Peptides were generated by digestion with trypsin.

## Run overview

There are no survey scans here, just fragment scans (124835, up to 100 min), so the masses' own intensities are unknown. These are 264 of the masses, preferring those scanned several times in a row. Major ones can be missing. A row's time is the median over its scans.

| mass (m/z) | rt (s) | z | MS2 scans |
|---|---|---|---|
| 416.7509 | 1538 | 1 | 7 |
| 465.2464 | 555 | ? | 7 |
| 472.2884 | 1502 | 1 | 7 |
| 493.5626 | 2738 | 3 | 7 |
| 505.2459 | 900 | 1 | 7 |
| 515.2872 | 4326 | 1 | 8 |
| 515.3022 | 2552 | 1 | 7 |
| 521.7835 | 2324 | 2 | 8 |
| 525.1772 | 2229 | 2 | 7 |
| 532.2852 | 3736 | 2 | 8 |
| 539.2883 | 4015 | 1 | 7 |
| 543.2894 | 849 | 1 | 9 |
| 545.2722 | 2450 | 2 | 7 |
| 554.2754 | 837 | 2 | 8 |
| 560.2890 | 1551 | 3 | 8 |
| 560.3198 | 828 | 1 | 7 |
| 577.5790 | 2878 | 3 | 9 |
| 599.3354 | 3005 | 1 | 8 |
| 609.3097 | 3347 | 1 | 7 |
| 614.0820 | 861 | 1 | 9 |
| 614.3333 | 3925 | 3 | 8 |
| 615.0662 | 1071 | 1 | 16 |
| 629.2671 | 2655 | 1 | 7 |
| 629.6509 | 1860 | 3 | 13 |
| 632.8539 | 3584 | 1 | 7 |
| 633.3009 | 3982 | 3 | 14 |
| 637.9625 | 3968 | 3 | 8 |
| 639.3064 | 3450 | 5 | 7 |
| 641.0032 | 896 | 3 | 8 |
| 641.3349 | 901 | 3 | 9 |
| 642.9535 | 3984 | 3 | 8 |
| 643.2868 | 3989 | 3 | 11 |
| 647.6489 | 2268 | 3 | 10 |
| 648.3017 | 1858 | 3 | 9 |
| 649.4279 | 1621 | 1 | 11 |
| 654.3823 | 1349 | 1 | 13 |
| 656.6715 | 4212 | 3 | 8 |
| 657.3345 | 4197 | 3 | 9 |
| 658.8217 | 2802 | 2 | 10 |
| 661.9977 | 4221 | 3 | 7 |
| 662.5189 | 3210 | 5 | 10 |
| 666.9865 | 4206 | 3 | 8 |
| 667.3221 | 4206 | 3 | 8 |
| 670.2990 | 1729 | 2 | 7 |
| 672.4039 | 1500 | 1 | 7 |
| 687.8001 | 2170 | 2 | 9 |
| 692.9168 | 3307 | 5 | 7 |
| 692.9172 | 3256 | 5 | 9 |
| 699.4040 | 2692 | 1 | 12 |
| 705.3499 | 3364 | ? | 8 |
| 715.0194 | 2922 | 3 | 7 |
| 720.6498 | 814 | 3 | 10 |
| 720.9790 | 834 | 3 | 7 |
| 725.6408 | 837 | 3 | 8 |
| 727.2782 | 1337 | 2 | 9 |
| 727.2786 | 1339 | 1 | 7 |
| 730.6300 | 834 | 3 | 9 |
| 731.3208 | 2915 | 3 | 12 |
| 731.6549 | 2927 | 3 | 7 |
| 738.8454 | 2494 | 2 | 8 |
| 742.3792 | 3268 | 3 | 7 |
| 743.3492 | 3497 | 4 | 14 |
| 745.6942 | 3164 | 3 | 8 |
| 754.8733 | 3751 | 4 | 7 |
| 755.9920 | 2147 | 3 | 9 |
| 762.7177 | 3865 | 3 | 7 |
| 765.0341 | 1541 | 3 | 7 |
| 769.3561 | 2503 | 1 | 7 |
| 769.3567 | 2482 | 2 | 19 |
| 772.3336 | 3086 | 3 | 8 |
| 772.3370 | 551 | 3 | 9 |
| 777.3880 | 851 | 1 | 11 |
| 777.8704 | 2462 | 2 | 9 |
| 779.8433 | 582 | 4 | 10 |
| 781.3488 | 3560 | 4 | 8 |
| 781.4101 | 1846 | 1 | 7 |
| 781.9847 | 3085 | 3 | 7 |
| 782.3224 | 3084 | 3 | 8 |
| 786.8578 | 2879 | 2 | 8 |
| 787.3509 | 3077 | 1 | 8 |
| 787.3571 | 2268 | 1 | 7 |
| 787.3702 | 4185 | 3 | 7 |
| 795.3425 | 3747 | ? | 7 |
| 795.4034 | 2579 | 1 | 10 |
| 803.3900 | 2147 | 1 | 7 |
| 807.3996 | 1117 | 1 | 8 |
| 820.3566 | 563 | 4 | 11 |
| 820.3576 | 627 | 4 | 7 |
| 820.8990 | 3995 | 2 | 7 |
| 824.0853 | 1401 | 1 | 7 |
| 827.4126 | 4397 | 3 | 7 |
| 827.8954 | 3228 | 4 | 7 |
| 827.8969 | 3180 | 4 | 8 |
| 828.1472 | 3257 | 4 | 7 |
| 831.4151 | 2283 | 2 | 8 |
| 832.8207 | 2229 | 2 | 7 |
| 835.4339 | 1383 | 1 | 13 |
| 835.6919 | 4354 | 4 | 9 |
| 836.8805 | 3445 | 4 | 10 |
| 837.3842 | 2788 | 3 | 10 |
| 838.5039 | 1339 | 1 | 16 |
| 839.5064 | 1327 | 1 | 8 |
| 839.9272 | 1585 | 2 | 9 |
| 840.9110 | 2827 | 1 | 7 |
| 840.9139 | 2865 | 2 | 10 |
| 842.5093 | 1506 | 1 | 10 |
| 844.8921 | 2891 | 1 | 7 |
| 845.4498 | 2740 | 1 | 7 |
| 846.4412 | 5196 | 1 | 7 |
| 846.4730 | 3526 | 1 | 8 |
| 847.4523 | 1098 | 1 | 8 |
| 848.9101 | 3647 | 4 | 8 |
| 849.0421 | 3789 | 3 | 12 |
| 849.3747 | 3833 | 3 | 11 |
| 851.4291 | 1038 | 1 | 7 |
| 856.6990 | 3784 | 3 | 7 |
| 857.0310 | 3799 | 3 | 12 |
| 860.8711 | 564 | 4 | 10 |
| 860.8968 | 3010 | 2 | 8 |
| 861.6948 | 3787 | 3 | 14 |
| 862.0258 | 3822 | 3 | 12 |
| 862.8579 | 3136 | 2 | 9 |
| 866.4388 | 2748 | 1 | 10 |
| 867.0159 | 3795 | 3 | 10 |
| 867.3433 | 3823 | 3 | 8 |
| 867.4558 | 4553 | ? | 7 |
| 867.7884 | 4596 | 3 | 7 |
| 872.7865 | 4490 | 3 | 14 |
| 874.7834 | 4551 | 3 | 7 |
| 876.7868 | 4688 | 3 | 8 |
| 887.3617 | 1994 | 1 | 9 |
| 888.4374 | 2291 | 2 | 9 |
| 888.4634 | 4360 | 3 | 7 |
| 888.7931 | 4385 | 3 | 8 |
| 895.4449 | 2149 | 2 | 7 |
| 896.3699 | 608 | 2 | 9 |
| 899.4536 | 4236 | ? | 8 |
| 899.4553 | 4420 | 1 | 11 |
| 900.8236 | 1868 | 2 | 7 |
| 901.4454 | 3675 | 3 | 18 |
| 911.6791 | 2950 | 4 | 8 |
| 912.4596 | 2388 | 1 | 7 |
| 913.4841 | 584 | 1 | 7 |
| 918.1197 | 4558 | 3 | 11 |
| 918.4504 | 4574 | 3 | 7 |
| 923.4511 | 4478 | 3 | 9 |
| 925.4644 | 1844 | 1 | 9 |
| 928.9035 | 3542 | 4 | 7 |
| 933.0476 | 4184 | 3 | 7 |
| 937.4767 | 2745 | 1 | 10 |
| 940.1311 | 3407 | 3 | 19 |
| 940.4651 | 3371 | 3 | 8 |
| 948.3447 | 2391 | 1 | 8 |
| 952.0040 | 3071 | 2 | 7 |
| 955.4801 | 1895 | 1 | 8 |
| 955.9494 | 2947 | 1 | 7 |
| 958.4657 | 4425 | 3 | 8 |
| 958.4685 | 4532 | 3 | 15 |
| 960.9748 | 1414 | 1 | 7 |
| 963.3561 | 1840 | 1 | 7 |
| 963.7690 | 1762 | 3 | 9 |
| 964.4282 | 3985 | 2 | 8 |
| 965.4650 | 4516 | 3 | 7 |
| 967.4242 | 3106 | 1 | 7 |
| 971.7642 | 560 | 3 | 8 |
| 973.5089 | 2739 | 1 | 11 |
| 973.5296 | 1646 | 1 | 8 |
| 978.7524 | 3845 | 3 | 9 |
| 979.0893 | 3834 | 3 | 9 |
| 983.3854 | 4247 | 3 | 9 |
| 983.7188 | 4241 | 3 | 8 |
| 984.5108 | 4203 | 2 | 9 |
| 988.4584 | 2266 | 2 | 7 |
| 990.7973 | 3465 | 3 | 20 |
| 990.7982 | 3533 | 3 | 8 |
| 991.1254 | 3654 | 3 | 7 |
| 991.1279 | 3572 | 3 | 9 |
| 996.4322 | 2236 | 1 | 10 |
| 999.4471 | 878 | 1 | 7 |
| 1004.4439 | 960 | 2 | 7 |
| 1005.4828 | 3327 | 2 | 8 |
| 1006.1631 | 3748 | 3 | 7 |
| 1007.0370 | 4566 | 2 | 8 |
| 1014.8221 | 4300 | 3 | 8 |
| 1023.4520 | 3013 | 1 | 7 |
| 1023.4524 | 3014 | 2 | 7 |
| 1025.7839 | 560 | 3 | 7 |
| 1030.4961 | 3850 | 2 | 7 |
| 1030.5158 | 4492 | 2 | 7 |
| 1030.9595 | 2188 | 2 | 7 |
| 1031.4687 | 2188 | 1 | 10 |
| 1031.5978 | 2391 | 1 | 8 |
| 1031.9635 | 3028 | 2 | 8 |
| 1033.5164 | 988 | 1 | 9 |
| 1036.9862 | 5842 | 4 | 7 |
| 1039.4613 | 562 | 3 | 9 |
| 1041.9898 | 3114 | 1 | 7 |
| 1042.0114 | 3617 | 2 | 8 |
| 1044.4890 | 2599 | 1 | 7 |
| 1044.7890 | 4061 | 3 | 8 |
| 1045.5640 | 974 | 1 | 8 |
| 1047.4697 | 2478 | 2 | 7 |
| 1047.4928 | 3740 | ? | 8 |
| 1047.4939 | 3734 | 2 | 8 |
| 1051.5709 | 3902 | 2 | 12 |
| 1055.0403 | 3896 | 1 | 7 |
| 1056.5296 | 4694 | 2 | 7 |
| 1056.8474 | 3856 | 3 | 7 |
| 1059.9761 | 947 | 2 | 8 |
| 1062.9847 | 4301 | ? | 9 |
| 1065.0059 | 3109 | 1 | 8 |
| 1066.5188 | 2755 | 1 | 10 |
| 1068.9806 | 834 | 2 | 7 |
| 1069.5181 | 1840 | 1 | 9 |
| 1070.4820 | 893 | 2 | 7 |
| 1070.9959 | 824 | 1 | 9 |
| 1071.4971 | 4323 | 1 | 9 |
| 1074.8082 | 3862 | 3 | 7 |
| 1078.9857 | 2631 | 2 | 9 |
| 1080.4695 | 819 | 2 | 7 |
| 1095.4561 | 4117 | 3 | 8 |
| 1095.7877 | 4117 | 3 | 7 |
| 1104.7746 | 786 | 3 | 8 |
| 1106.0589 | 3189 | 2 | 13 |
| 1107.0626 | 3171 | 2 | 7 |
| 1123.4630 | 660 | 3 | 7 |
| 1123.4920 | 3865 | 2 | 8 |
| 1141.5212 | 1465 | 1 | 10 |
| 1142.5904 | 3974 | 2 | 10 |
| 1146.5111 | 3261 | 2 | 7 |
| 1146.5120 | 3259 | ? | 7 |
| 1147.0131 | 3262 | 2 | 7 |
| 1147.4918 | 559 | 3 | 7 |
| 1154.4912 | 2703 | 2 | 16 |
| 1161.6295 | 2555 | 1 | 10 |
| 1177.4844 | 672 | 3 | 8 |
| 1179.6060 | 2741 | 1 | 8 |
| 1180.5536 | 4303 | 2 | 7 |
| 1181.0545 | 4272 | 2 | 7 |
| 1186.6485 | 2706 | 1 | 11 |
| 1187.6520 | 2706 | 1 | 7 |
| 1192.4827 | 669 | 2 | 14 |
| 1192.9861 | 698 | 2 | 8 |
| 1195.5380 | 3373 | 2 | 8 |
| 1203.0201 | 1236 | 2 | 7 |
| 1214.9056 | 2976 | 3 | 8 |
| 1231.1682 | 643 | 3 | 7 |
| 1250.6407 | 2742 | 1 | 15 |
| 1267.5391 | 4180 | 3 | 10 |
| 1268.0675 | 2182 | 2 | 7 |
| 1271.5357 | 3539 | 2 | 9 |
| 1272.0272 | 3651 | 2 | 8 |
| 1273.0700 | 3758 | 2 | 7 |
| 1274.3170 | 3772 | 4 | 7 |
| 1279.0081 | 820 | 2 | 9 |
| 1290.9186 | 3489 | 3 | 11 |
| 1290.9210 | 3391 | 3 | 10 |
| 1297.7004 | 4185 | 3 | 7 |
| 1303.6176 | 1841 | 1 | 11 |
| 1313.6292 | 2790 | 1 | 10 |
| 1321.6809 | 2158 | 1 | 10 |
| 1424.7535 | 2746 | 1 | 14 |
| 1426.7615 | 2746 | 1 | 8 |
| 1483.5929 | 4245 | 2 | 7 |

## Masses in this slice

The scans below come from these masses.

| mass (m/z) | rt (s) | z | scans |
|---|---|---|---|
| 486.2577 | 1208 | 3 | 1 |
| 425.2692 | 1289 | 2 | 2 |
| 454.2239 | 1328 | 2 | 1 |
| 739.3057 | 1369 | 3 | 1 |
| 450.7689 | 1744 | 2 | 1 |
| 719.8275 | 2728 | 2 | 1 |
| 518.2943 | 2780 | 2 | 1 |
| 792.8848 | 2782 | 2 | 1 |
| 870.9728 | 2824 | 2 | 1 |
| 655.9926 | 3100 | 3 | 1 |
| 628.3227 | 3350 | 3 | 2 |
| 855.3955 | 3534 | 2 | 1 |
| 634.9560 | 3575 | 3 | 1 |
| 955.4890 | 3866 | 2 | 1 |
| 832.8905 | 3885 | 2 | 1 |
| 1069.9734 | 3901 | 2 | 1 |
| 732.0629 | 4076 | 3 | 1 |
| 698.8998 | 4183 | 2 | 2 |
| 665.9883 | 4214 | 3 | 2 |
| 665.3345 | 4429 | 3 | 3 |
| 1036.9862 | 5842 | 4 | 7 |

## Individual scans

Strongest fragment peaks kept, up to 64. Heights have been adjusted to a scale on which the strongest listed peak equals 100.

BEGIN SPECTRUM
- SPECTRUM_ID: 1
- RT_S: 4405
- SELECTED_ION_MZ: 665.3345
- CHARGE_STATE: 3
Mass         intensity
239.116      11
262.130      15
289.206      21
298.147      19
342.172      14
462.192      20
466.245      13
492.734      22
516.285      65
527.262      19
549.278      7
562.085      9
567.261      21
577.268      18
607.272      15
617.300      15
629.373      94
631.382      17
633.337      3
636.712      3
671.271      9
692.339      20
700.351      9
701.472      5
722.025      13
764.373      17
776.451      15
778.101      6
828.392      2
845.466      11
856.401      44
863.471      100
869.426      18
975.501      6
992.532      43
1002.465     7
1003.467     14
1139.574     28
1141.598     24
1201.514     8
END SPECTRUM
Shortlist:
- THNLEPYFESFINNLR: 0.99
Labelled peaks: b2+ = 239.12; b5++ = 298.15; b4+ = 466.25; b8-H2O++ = 492.73; y4+ = 516.29; b5-H2O+ = 577.27; y5+ = 629.37; b6+ = 692.34; y11++ = 700.35; y6+ = 776.45; y7-H2O+ = 845.47; y7+ = 863.47; y14-H2O++ = 869.43; y8-NH3+ = 975.50; y8+ = 992.53; b8+ = 1002.47; y9+ = 1139.57; b10-NH3+ = 1201.51

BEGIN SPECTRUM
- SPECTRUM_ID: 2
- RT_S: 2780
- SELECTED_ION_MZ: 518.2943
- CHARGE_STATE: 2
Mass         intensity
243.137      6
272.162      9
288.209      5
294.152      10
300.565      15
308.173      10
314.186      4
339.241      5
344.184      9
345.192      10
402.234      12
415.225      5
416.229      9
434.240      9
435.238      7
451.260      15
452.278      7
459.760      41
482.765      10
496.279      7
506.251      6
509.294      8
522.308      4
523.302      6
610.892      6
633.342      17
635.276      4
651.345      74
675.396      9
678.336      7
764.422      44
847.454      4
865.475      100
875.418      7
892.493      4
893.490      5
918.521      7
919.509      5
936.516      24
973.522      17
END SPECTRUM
Shortlist:
- VATLEAYLR: 0.99
Labelled peaks: b3+ = 272.16; int. TLE = 344.18; y3-NH3+ = 434.24; y3+ = 451.26; y8-H2O++ = 459.76; b5-H2O+ = 496.28; parent-H2O++ = 509.29; y4+ = 522.31; y5-H2O+ = 633.34; y5+ = 651.35; y6+ = 764.42; y7-H2O+ = 847.45; y7+ = 865.48; y8-H2O+ = 918.52; y8+ = 936.52

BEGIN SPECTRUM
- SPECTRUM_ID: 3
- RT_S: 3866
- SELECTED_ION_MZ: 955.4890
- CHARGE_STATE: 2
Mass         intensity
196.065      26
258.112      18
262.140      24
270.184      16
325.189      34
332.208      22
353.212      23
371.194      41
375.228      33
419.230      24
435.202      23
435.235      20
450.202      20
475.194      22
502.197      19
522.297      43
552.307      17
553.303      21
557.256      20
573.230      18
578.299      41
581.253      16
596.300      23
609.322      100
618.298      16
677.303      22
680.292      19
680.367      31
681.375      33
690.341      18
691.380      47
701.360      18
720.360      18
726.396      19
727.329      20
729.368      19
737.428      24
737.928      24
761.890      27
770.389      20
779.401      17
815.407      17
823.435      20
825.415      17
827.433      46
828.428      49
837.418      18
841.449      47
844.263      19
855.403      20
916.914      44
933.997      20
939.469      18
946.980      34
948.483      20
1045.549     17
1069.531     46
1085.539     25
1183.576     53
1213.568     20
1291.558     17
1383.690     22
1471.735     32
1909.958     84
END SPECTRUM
Shortlist:
- EQIK(fo)SLNNQFASFIDK: 0.90
Labelled peaks: b2+ = 258.11; y2+ = 262.14; b3+ = 371.19; y3+ = 375.23; int. ASFI = 419.23; y4+ = 522.30; b5-H2O+ = 596.30; y5+ = 609.32; y6+ = 680.37; y13-NH3++ = 761.89; y13++ = 770.39; b7-H2O+ = 823.44; y7+ = 827.43; b7+ = 841.45; parent-NH3++ = 946.98; y9+ = 1069.53; y10+ = 1183.58; b10-NH3+ = 1213.57; y12+ = 1383.69

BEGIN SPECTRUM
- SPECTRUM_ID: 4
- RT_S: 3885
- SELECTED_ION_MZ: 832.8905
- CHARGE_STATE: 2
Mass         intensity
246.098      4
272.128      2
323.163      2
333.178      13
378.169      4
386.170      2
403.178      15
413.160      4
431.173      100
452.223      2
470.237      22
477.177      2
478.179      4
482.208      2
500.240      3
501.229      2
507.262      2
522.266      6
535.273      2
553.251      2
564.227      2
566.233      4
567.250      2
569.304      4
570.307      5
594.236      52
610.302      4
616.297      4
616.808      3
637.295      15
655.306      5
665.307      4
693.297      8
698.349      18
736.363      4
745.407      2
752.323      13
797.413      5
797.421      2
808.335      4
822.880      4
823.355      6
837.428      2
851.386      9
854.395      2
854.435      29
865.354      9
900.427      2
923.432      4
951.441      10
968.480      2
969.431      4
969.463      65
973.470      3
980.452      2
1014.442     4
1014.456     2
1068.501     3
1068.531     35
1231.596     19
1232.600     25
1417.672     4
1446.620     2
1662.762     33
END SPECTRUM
Shortlist:
- AAAAAAAAEVGSGC(cam)GGGASR as its M+3 isotope: 0.25
- another sequence or form: 0.75
Labelled peaks: b8+ = 569.30; b8+ 13C = 570.31; b9+ = 698.35; b10+ = 797.41; y9+ = 808.34; b11+ = 854.44; y10+ = 865.35

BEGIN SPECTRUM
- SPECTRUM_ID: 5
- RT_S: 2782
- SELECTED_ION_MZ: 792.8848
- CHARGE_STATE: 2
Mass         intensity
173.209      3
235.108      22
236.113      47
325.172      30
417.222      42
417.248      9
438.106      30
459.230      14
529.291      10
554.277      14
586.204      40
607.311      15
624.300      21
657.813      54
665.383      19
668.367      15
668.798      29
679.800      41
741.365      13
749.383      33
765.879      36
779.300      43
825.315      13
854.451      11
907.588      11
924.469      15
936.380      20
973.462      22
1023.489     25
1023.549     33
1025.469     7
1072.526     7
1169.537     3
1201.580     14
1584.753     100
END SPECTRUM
Shortlist:
- DFPAMVQELHQGGR: 0.75
- another sequence or form: 0.25
Labelled peaks: a2+ = 235.11; y4+ = 417.22; y5+ = 554.28; b12-NH3++ = 668.80; y8+ = 924.47; y9+ = 1023.55; parent+ = 1584.75

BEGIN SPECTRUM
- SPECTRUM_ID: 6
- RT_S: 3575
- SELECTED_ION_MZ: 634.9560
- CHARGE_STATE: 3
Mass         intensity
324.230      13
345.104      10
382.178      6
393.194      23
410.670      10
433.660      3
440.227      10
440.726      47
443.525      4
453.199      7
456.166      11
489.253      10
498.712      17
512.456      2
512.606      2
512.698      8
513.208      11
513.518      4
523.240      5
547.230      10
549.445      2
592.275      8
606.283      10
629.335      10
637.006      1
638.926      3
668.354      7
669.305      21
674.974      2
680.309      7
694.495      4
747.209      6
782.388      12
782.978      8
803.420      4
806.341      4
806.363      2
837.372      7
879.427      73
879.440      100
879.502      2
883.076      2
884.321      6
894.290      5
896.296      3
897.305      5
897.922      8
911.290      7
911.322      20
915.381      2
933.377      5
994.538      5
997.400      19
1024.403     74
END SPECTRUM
Shortlist:
- GDGDYKDC(cam)IPLFESMR: 0.90
Labelled peaks: int. IPL = 324.23; b4+ = 345.10; y3+ = 393.19; y7++ = 440.23; b8++ = 456.17; b9++ = 512.70; y5+ = 669.31; y6+ = 782.39; y7+ = 879.44; b8-NH3+ = 894.29; b8+ = 911.32; b9+ = 1024.40

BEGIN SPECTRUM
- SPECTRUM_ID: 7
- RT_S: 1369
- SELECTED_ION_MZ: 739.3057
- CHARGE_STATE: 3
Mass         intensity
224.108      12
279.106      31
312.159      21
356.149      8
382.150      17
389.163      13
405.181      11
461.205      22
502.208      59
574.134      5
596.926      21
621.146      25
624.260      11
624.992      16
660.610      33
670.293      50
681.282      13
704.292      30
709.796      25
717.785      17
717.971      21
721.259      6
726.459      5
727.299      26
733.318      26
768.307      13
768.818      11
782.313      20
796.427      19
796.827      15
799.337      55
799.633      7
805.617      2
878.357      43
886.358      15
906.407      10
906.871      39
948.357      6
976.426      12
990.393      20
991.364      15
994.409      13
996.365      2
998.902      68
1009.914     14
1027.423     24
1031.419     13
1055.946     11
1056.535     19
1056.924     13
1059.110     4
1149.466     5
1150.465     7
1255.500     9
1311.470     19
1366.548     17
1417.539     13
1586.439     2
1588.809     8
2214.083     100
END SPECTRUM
Shortlist:
- HGSYGPAEYDYGHTGYGPSGGS: 0.99
Labelled peaks: y6+ = 461.21; b5+ = 502.21; y7+ = 624.26; b7+ = 670.29; y8+ = 681.28; b13++ = 717.79; b14++ = 768.31; b15++ = 796.83; b8+ = 799.34; b16++ = 878.36; y18++ = 886.36; b17++ = 906.87; y11+ = 976.43; b19++ = 998.90; b20++ = 1027.42; b21++ = 1055.95; y14+ = 1417.54

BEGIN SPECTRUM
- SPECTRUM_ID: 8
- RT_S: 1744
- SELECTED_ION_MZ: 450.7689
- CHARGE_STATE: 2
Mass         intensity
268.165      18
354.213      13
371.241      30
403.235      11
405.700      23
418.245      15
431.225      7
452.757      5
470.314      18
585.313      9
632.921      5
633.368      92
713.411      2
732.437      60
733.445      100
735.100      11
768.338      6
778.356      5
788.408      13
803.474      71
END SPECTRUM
Shortlist:
- PLGYVVPR: 0.95
Labelled peaks: b3+ = 268.17; y3-NH3+ = 354.21; y3+ = 371.24; a4+ = 403.24; b4+ = 431.23; y4+ = 470.31; y5+ = 633.37; y7+ = 803.47

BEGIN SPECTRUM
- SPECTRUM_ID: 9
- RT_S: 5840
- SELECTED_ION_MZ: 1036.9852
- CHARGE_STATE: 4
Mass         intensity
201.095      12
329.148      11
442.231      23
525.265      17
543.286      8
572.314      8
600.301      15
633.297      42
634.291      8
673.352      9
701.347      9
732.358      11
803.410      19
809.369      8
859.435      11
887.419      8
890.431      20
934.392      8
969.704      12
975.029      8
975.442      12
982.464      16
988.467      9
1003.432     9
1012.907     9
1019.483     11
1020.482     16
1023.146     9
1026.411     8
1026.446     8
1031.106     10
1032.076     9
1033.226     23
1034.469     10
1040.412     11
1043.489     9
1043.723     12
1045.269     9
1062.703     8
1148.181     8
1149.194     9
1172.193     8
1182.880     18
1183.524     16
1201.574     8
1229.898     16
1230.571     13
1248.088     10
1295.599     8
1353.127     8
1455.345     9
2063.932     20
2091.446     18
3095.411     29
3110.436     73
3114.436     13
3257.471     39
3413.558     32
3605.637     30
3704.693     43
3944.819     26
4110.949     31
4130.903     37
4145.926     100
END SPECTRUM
Shortlist: not identified

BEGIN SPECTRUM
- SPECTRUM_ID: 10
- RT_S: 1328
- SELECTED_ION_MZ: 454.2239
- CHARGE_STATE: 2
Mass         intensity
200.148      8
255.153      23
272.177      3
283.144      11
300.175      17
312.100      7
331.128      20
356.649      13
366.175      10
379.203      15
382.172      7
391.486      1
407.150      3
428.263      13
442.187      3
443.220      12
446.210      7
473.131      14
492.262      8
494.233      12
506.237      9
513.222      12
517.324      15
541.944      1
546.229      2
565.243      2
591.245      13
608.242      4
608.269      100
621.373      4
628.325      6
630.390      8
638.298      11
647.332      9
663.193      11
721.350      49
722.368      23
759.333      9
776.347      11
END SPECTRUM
Shortlist:
- WINDTMK: 0.98
Labelled peaks: a2+ = 272.18; b2+ = 300.18; int. NDT = 331.13; y3+ = 379.20; y4+ = 494.23; y5-NH3+ = 591.25; y5+ = 608.27; y6+ = 721.35

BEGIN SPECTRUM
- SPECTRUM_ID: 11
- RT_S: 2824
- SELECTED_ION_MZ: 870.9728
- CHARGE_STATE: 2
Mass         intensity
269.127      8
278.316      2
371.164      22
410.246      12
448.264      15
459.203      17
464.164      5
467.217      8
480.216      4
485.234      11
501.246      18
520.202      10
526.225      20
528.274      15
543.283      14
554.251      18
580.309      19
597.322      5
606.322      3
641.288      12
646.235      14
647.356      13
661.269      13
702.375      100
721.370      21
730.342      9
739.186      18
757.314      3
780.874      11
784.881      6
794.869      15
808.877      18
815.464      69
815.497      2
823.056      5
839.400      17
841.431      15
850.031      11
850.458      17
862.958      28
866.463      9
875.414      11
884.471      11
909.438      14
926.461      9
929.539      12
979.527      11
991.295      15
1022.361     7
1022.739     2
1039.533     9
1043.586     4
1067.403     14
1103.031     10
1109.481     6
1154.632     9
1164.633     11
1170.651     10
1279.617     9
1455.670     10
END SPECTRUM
Shortlist: unassigned

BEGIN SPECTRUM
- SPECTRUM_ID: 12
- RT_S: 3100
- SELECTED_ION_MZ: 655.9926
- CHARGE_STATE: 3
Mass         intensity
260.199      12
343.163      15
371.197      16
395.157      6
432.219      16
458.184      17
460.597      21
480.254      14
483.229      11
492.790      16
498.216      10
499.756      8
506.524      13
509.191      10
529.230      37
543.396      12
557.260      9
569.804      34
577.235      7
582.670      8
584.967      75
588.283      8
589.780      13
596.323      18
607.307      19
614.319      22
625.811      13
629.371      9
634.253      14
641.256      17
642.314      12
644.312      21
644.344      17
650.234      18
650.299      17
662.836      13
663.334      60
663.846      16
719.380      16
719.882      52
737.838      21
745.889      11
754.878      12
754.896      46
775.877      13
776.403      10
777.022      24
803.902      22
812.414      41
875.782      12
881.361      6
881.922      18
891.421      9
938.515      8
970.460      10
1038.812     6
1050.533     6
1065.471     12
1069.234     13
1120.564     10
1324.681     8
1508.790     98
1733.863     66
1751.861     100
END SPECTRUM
Shortlist:
- N(deam)VQDAIADAEQRGEHALK: 0.85
- NVQ(deam)DAIADAEQRGEHALK: 0.05
The fragments leave the site open.
Labelled peaks (top candidate): y2+ = 260.20; b3+ = 343.16; int. DAIA = 371.20; b4+ = 458.18; b5+ = 529.23; y10++ = 569.80; a6+ = 614.32; b6+ = 642.31; y12++ = 662.84; y13++ = 719.38; y14-H2O++ = 745.89; y14++ = 754.90; y15-NH3++ = 803.90; y15++ = 812.41; y8+ = 938.52; y9-NH3+ = 1050.53; y12+ = 1324.68; y14+ = 1508.79; y16-H2O+ = 1733.86; y16+ = 1751.86

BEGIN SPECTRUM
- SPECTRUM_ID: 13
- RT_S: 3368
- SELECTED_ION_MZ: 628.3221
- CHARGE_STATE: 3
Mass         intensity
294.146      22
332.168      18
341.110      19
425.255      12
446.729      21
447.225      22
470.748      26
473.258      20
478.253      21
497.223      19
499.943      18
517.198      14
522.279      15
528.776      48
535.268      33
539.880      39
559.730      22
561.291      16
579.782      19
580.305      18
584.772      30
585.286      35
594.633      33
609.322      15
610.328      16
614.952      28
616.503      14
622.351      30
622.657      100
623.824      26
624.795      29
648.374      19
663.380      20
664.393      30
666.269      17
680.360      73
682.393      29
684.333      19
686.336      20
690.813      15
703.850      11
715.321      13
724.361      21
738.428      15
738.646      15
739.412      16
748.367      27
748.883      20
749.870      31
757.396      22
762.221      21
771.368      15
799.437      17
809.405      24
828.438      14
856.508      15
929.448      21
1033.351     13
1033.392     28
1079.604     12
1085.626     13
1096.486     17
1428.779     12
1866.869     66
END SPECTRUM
Shortlist:
- EQIKSLN(deam)NQFASFIDK: 0.30
- EQ(deam)IKSLNNQFASFIDK: 0.15
- EQIKSLNN(deam)QFASFIDK: 0.10
- another sequence or form: 0.45
The fragments leave the site open.
Labelled peaks (top candidate): y6-NH3++ = 332.17; y8++ = 478.25; y9++ = 535.27; y5+ = 609.32; y6+ = 680.36; y12-NH3++ = 684.33; y13-NH3++ = 748.37

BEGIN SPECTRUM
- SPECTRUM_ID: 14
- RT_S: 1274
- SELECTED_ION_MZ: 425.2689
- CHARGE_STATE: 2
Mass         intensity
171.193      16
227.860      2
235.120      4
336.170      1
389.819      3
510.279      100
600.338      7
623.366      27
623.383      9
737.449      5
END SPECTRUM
Shortlist:
- LLIPHTR: 0.55
- LLLPHTR: 0.15
- another sequence or form: 0.30
These differ only by I and L, which have the same mass.
Labelled peaks (top candidate): int. PH = 235.12; y4+ = 510.28; y5+ = 623.37

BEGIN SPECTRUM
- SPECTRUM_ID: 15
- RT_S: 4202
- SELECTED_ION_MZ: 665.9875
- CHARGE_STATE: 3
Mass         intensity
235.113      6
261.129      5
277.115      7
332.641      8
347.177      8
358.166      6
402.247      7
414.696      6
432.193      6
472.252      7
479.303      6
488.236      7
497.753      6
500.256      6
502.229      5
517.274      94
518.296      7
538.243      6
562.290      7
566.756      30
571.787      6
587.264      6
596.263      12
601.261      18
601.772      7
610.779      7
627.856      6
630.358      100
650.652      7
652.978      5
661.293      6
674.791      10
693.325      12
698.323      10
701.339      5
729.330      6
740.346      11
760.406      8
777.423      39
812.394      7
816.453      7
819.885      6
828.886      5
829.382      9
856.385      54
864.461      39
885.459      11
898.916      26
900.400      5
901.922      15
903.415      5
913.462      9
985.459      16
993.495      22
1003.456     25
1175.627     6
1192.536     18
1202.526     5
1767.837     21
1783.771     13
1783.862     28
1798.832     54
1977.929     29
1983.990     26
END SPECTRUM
Shortlist:
- THN(deam)LEPYFESFIN(deam)NLR: 0.85
- another sequence or form: 0.15
Labelled peaks: y3+ = 402.25; b8++ = 502.23; y4+ = 517.27; b9++ = 566.76; b5+ = 596.26; b10-H2O++ = 601.26; y5+ = 630.36; b11-H2O++ = 674.79; b6+ = 693.33; b12++ = 740.35; y6-NH3+ = 760.41; y6+ = 777.42; b7+ = 856.39; y7+ = 864.46; y8+ = 993.50; b8+ = 1003.46

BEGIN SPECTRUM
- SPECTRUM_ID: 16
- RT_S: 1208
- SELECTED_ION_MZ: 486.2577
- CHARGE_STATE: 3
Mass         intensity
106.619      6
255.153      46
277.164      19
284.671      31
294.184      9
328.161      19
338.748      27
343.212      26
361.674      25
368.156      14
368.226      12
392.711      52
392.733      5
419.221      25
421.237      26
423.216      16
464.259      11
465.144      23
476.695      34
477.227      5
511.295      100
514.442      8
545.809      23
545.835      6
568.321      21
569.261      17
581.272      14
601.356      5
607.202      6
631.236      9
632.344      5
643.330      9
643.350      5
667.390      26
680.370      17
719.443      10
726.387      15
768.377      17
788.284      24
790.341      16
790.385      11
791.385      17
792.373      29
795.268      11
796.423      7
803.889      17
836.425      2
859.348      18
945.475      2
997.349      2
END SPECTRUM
Shortlist:
- EHTPPVEVGPAAPR: 0.90
Labelled peaks: int. PPV = 294.18; y3+ = 343.21; b3+ = 368.16; y5+ = 511.30; y6+ = 568.32; b6-H2O+ = 643.33; y7+ = 667.39; b7+ = 790.39; y8+ = 796.42

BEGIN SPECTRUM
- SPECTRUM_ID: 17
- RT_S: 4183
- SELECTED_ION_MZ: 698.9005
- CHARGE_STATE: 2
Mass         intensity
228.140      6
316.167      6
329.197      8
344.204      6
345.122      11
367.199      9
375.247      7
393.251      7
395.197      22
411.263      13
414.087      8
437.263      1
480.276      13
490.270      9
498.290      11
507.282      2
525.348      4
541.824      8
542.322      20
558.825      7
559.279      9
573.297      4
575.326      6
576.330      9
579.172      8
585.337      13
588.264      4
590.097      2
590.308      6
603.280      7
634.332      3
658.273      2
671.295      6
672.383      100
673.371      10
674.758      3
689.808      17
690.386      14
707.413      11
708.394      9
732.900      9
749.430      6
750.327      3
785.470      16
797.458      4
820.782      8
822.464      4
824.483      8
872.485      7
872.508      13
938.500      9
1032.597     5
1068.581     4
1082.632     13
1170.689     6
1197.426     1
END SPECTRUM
Shortlist:
- LNSPLSLPFVPGR: 0.99
Labelled peaks: y3+ = 329.20; b4-NH3+ = 395.20; int. PLSL = 411.26; y10++ = 541.82; y5+ = 575.33; y11-H2O++ = 576.33; y11++ = 585.34; y6+ = 672.38; parent-NH3++ = 690.39; b7-H2O+ = 707.41; b7-NH3+ = 708.39; y7+ = 785.47; b8+ = 822.46; y8+ = 872.51; y10+ = 1082.63

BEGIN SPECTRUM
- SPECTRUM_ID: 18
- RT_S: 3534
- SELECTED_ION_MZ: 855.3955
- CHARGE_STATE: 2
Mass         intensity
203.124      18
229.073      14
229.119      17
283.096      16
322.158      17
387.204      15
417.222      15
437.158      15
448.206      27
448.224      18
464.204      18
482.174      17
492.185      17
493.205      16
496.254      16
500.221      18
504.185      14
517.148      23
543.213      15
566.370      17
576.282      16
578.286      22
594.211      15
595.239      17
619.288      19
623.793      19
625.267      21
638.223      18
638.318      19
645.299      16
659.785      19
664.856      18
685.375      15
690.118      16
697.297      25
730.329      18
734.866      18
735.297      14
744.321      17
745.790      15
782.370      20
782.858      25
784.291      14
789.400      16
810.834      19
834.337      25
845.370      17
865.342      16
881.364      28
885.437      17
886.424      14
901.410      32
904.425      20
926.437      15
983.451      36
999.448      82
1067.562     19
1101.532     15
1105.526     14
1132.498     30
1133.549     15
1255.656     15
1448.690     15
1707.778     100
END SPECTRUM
Shortlist:
- FMADIDLDPGC(cam)TLNK: 0.60
- another sequence or form: 0.40
Labelled peaks: a3+ = 322.16; y7+ = 789.40; y8-H2O+ = 886.42; y8+ = 904.43

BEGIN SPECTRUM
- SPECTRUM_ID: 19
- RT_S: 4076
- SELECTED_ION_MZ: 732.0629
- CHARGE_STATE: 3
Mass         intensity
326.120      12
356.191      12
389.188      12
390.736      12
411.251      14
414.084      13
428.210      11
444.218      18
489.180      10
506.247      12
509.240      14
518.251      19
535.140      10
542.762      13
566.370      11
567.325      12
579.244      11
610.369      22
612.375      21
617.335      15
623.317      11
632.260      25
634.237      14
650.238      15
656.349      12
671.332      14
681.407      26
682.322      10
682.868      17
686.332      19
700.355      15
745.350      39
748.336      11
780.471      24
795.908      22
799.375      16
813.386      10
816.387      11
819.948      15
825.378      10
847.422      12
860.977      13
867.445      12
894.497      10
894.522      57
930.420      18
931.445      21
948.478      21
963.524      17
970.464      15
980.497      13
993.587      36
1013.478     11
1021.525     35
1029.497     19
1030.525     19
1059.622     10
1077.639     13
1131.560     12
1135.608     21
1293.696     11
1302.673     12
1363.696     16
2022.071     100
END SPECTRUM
Shortlist:
- ATPGFSGADLANVVNVAALHAAK: 0.90
Labelled peaks: int. NVAA = 356.19; y8++ = 390.74; y6+ = 610.37; y7+ = 681.41; y8+ = 780.47; y18++ = 860.98; y9+ = 894.52; b11-H2O+ = 970.46; b21-NH3++ = 980.50; y10+ = 993.59; y21+ = 2022.07

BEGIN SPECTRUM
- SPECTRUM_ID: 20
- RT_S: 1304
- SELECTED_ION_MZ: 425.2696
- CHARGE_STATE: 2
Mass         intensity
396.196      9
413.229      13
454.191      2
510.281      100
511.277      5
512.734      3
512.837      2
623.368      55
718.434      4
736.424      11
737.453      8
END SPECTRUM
Shortlist:
- LLIPHTR: 0.75
- LLLPHTR: 0.20
These differ only by I and L, which have the same mass.
Labelled peaks (top candidate): y3-NH3+ = 396.20; y3+ = 413.23; y4+ = 510.28; y5+ = 623.37; y6-H2O+ = 718.43

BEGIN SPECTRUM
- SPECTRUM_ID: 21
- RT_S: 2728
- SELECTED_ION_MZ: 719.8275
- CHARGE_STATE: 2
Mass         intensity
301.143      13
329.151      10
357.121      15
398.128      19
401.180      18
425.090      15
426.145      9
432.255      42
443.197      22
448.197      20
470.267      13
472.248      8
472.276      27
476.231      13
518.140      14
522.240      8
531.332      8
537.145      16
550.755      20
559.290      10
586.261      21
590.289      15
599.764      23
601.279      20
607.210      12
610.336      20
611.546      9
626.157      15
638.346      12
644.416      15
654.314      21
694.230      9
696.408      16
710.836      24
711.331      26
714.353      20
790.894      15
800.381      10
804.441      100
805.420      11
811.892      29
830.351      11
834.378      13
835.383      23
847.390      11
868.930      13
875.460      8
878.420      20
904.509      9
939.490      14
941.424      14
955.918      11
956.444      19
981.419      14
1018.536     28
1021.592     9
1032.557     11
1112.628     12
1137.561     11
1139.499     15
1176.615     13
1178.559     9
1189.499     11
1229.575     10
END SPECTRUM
Shortlist:
- MEC(cam)DVC(cam)LVSIGR: 0.99
Labelled peaks: y4+ = 432.26; b4-H2O+ = 518.14; y5+ = 531.33; y6+ = 644.42; y11++ = 654.31; parent-H2O++ = 710.84; parent-H2O++ 13C = 711.33; y7+ = 804.44; y9+ = 1018.54; y10+ = 1178.56; b10-H2O+ = 1189.50

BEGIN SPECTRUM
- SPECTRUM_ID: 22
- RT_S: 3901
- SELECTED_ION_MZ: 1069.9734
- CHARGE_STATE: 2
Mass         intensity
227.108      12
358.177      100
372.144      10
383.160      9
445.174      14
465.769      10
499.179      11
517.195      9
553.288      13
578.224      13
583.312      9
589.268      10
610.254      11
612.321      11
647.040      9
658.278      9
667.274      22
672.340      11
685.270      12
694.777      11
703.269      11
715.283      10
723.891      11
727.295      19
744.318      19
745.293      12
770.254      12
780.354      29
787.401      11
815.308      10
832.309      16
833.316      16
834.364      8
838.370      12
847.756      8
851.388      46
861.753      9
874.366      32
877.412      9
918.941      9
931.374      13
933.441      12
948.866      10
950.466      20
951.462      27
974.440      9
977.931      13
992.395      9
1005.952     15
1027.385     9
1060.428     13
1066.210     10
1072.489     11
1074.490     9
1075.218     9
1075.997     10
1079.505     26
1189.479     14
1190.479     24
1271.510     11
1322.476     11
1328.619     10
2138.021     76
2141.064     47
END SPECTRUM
Shortlist:
- GFYPSDIAVEWESNGQPEN: 0.90
Labelled peaks: int. EWE = 445.17; int. PSDIAV = 583.31; y6+ = 658.28; b6+ = 667.27; y7-H2O+ = 727.30; b7+ = 780.35; b8+ = 851.39; y8+ = 874.37; b9+ = 950.47; y9+ = 1060.43; b10+ = 1079.51; y10+ = 1189.48; y11-NH3+ = 1271.51

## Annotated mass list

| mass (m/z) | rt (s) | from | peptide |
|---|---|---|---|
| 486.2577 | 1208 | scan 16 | EHTPPVEVGPAAPR |
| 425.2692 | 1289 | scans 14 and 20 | LLIPHTR (I or L uncertain) |
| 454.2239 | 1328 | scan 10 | WINDTMK |
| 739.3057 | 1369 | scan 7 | HGSYGPAEYDYGHTGYGPSGGS |
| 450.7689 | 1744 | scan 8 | PLGYVVPR |
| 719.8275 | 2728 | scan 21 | MEC(cam)DVC(cam)LVSIGR |
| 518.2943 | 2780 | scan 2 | VATLEAYLR |
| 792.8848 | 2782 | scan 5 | DFPAMVQELHQGGR (uncertain) |
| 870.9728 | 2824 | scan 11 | not assigned |
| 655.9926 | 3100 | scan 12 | N(deam)VQDAIADAEQRGEHALK (site uncertain) |
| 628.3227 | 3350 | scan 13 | EQIKSLN(deam)NQFASFIDK (only a guess) |
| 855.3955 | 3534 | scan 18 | FMADIDLDPGC(cam)TLNK (uncertain) |
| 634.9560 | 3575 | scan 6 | GDGDYKDC(cam)IPLFESMR |
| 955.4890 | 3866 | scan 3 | EQIK(fo)SLNNQFASFIDK |
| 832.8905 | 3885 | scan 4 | AAAAAAAAEVGSGC(cam)GGGASR as its M+3 isotope (only a guess) |
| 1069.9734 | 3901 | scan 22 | GFYPSDIAVEWESNGQPEN |
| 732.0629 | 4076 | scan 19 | ATPGFSGADLANVVNVAALHAAK |
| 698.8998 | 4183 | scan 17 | LNSPLSLPFVPGR |
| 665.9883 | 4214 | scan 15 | THN(deam)LEPYFESFIN(deam)NLR |
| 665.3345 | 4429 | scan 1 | THNLEPYFESFINNLR |
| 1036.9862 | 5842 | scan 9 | not assigned |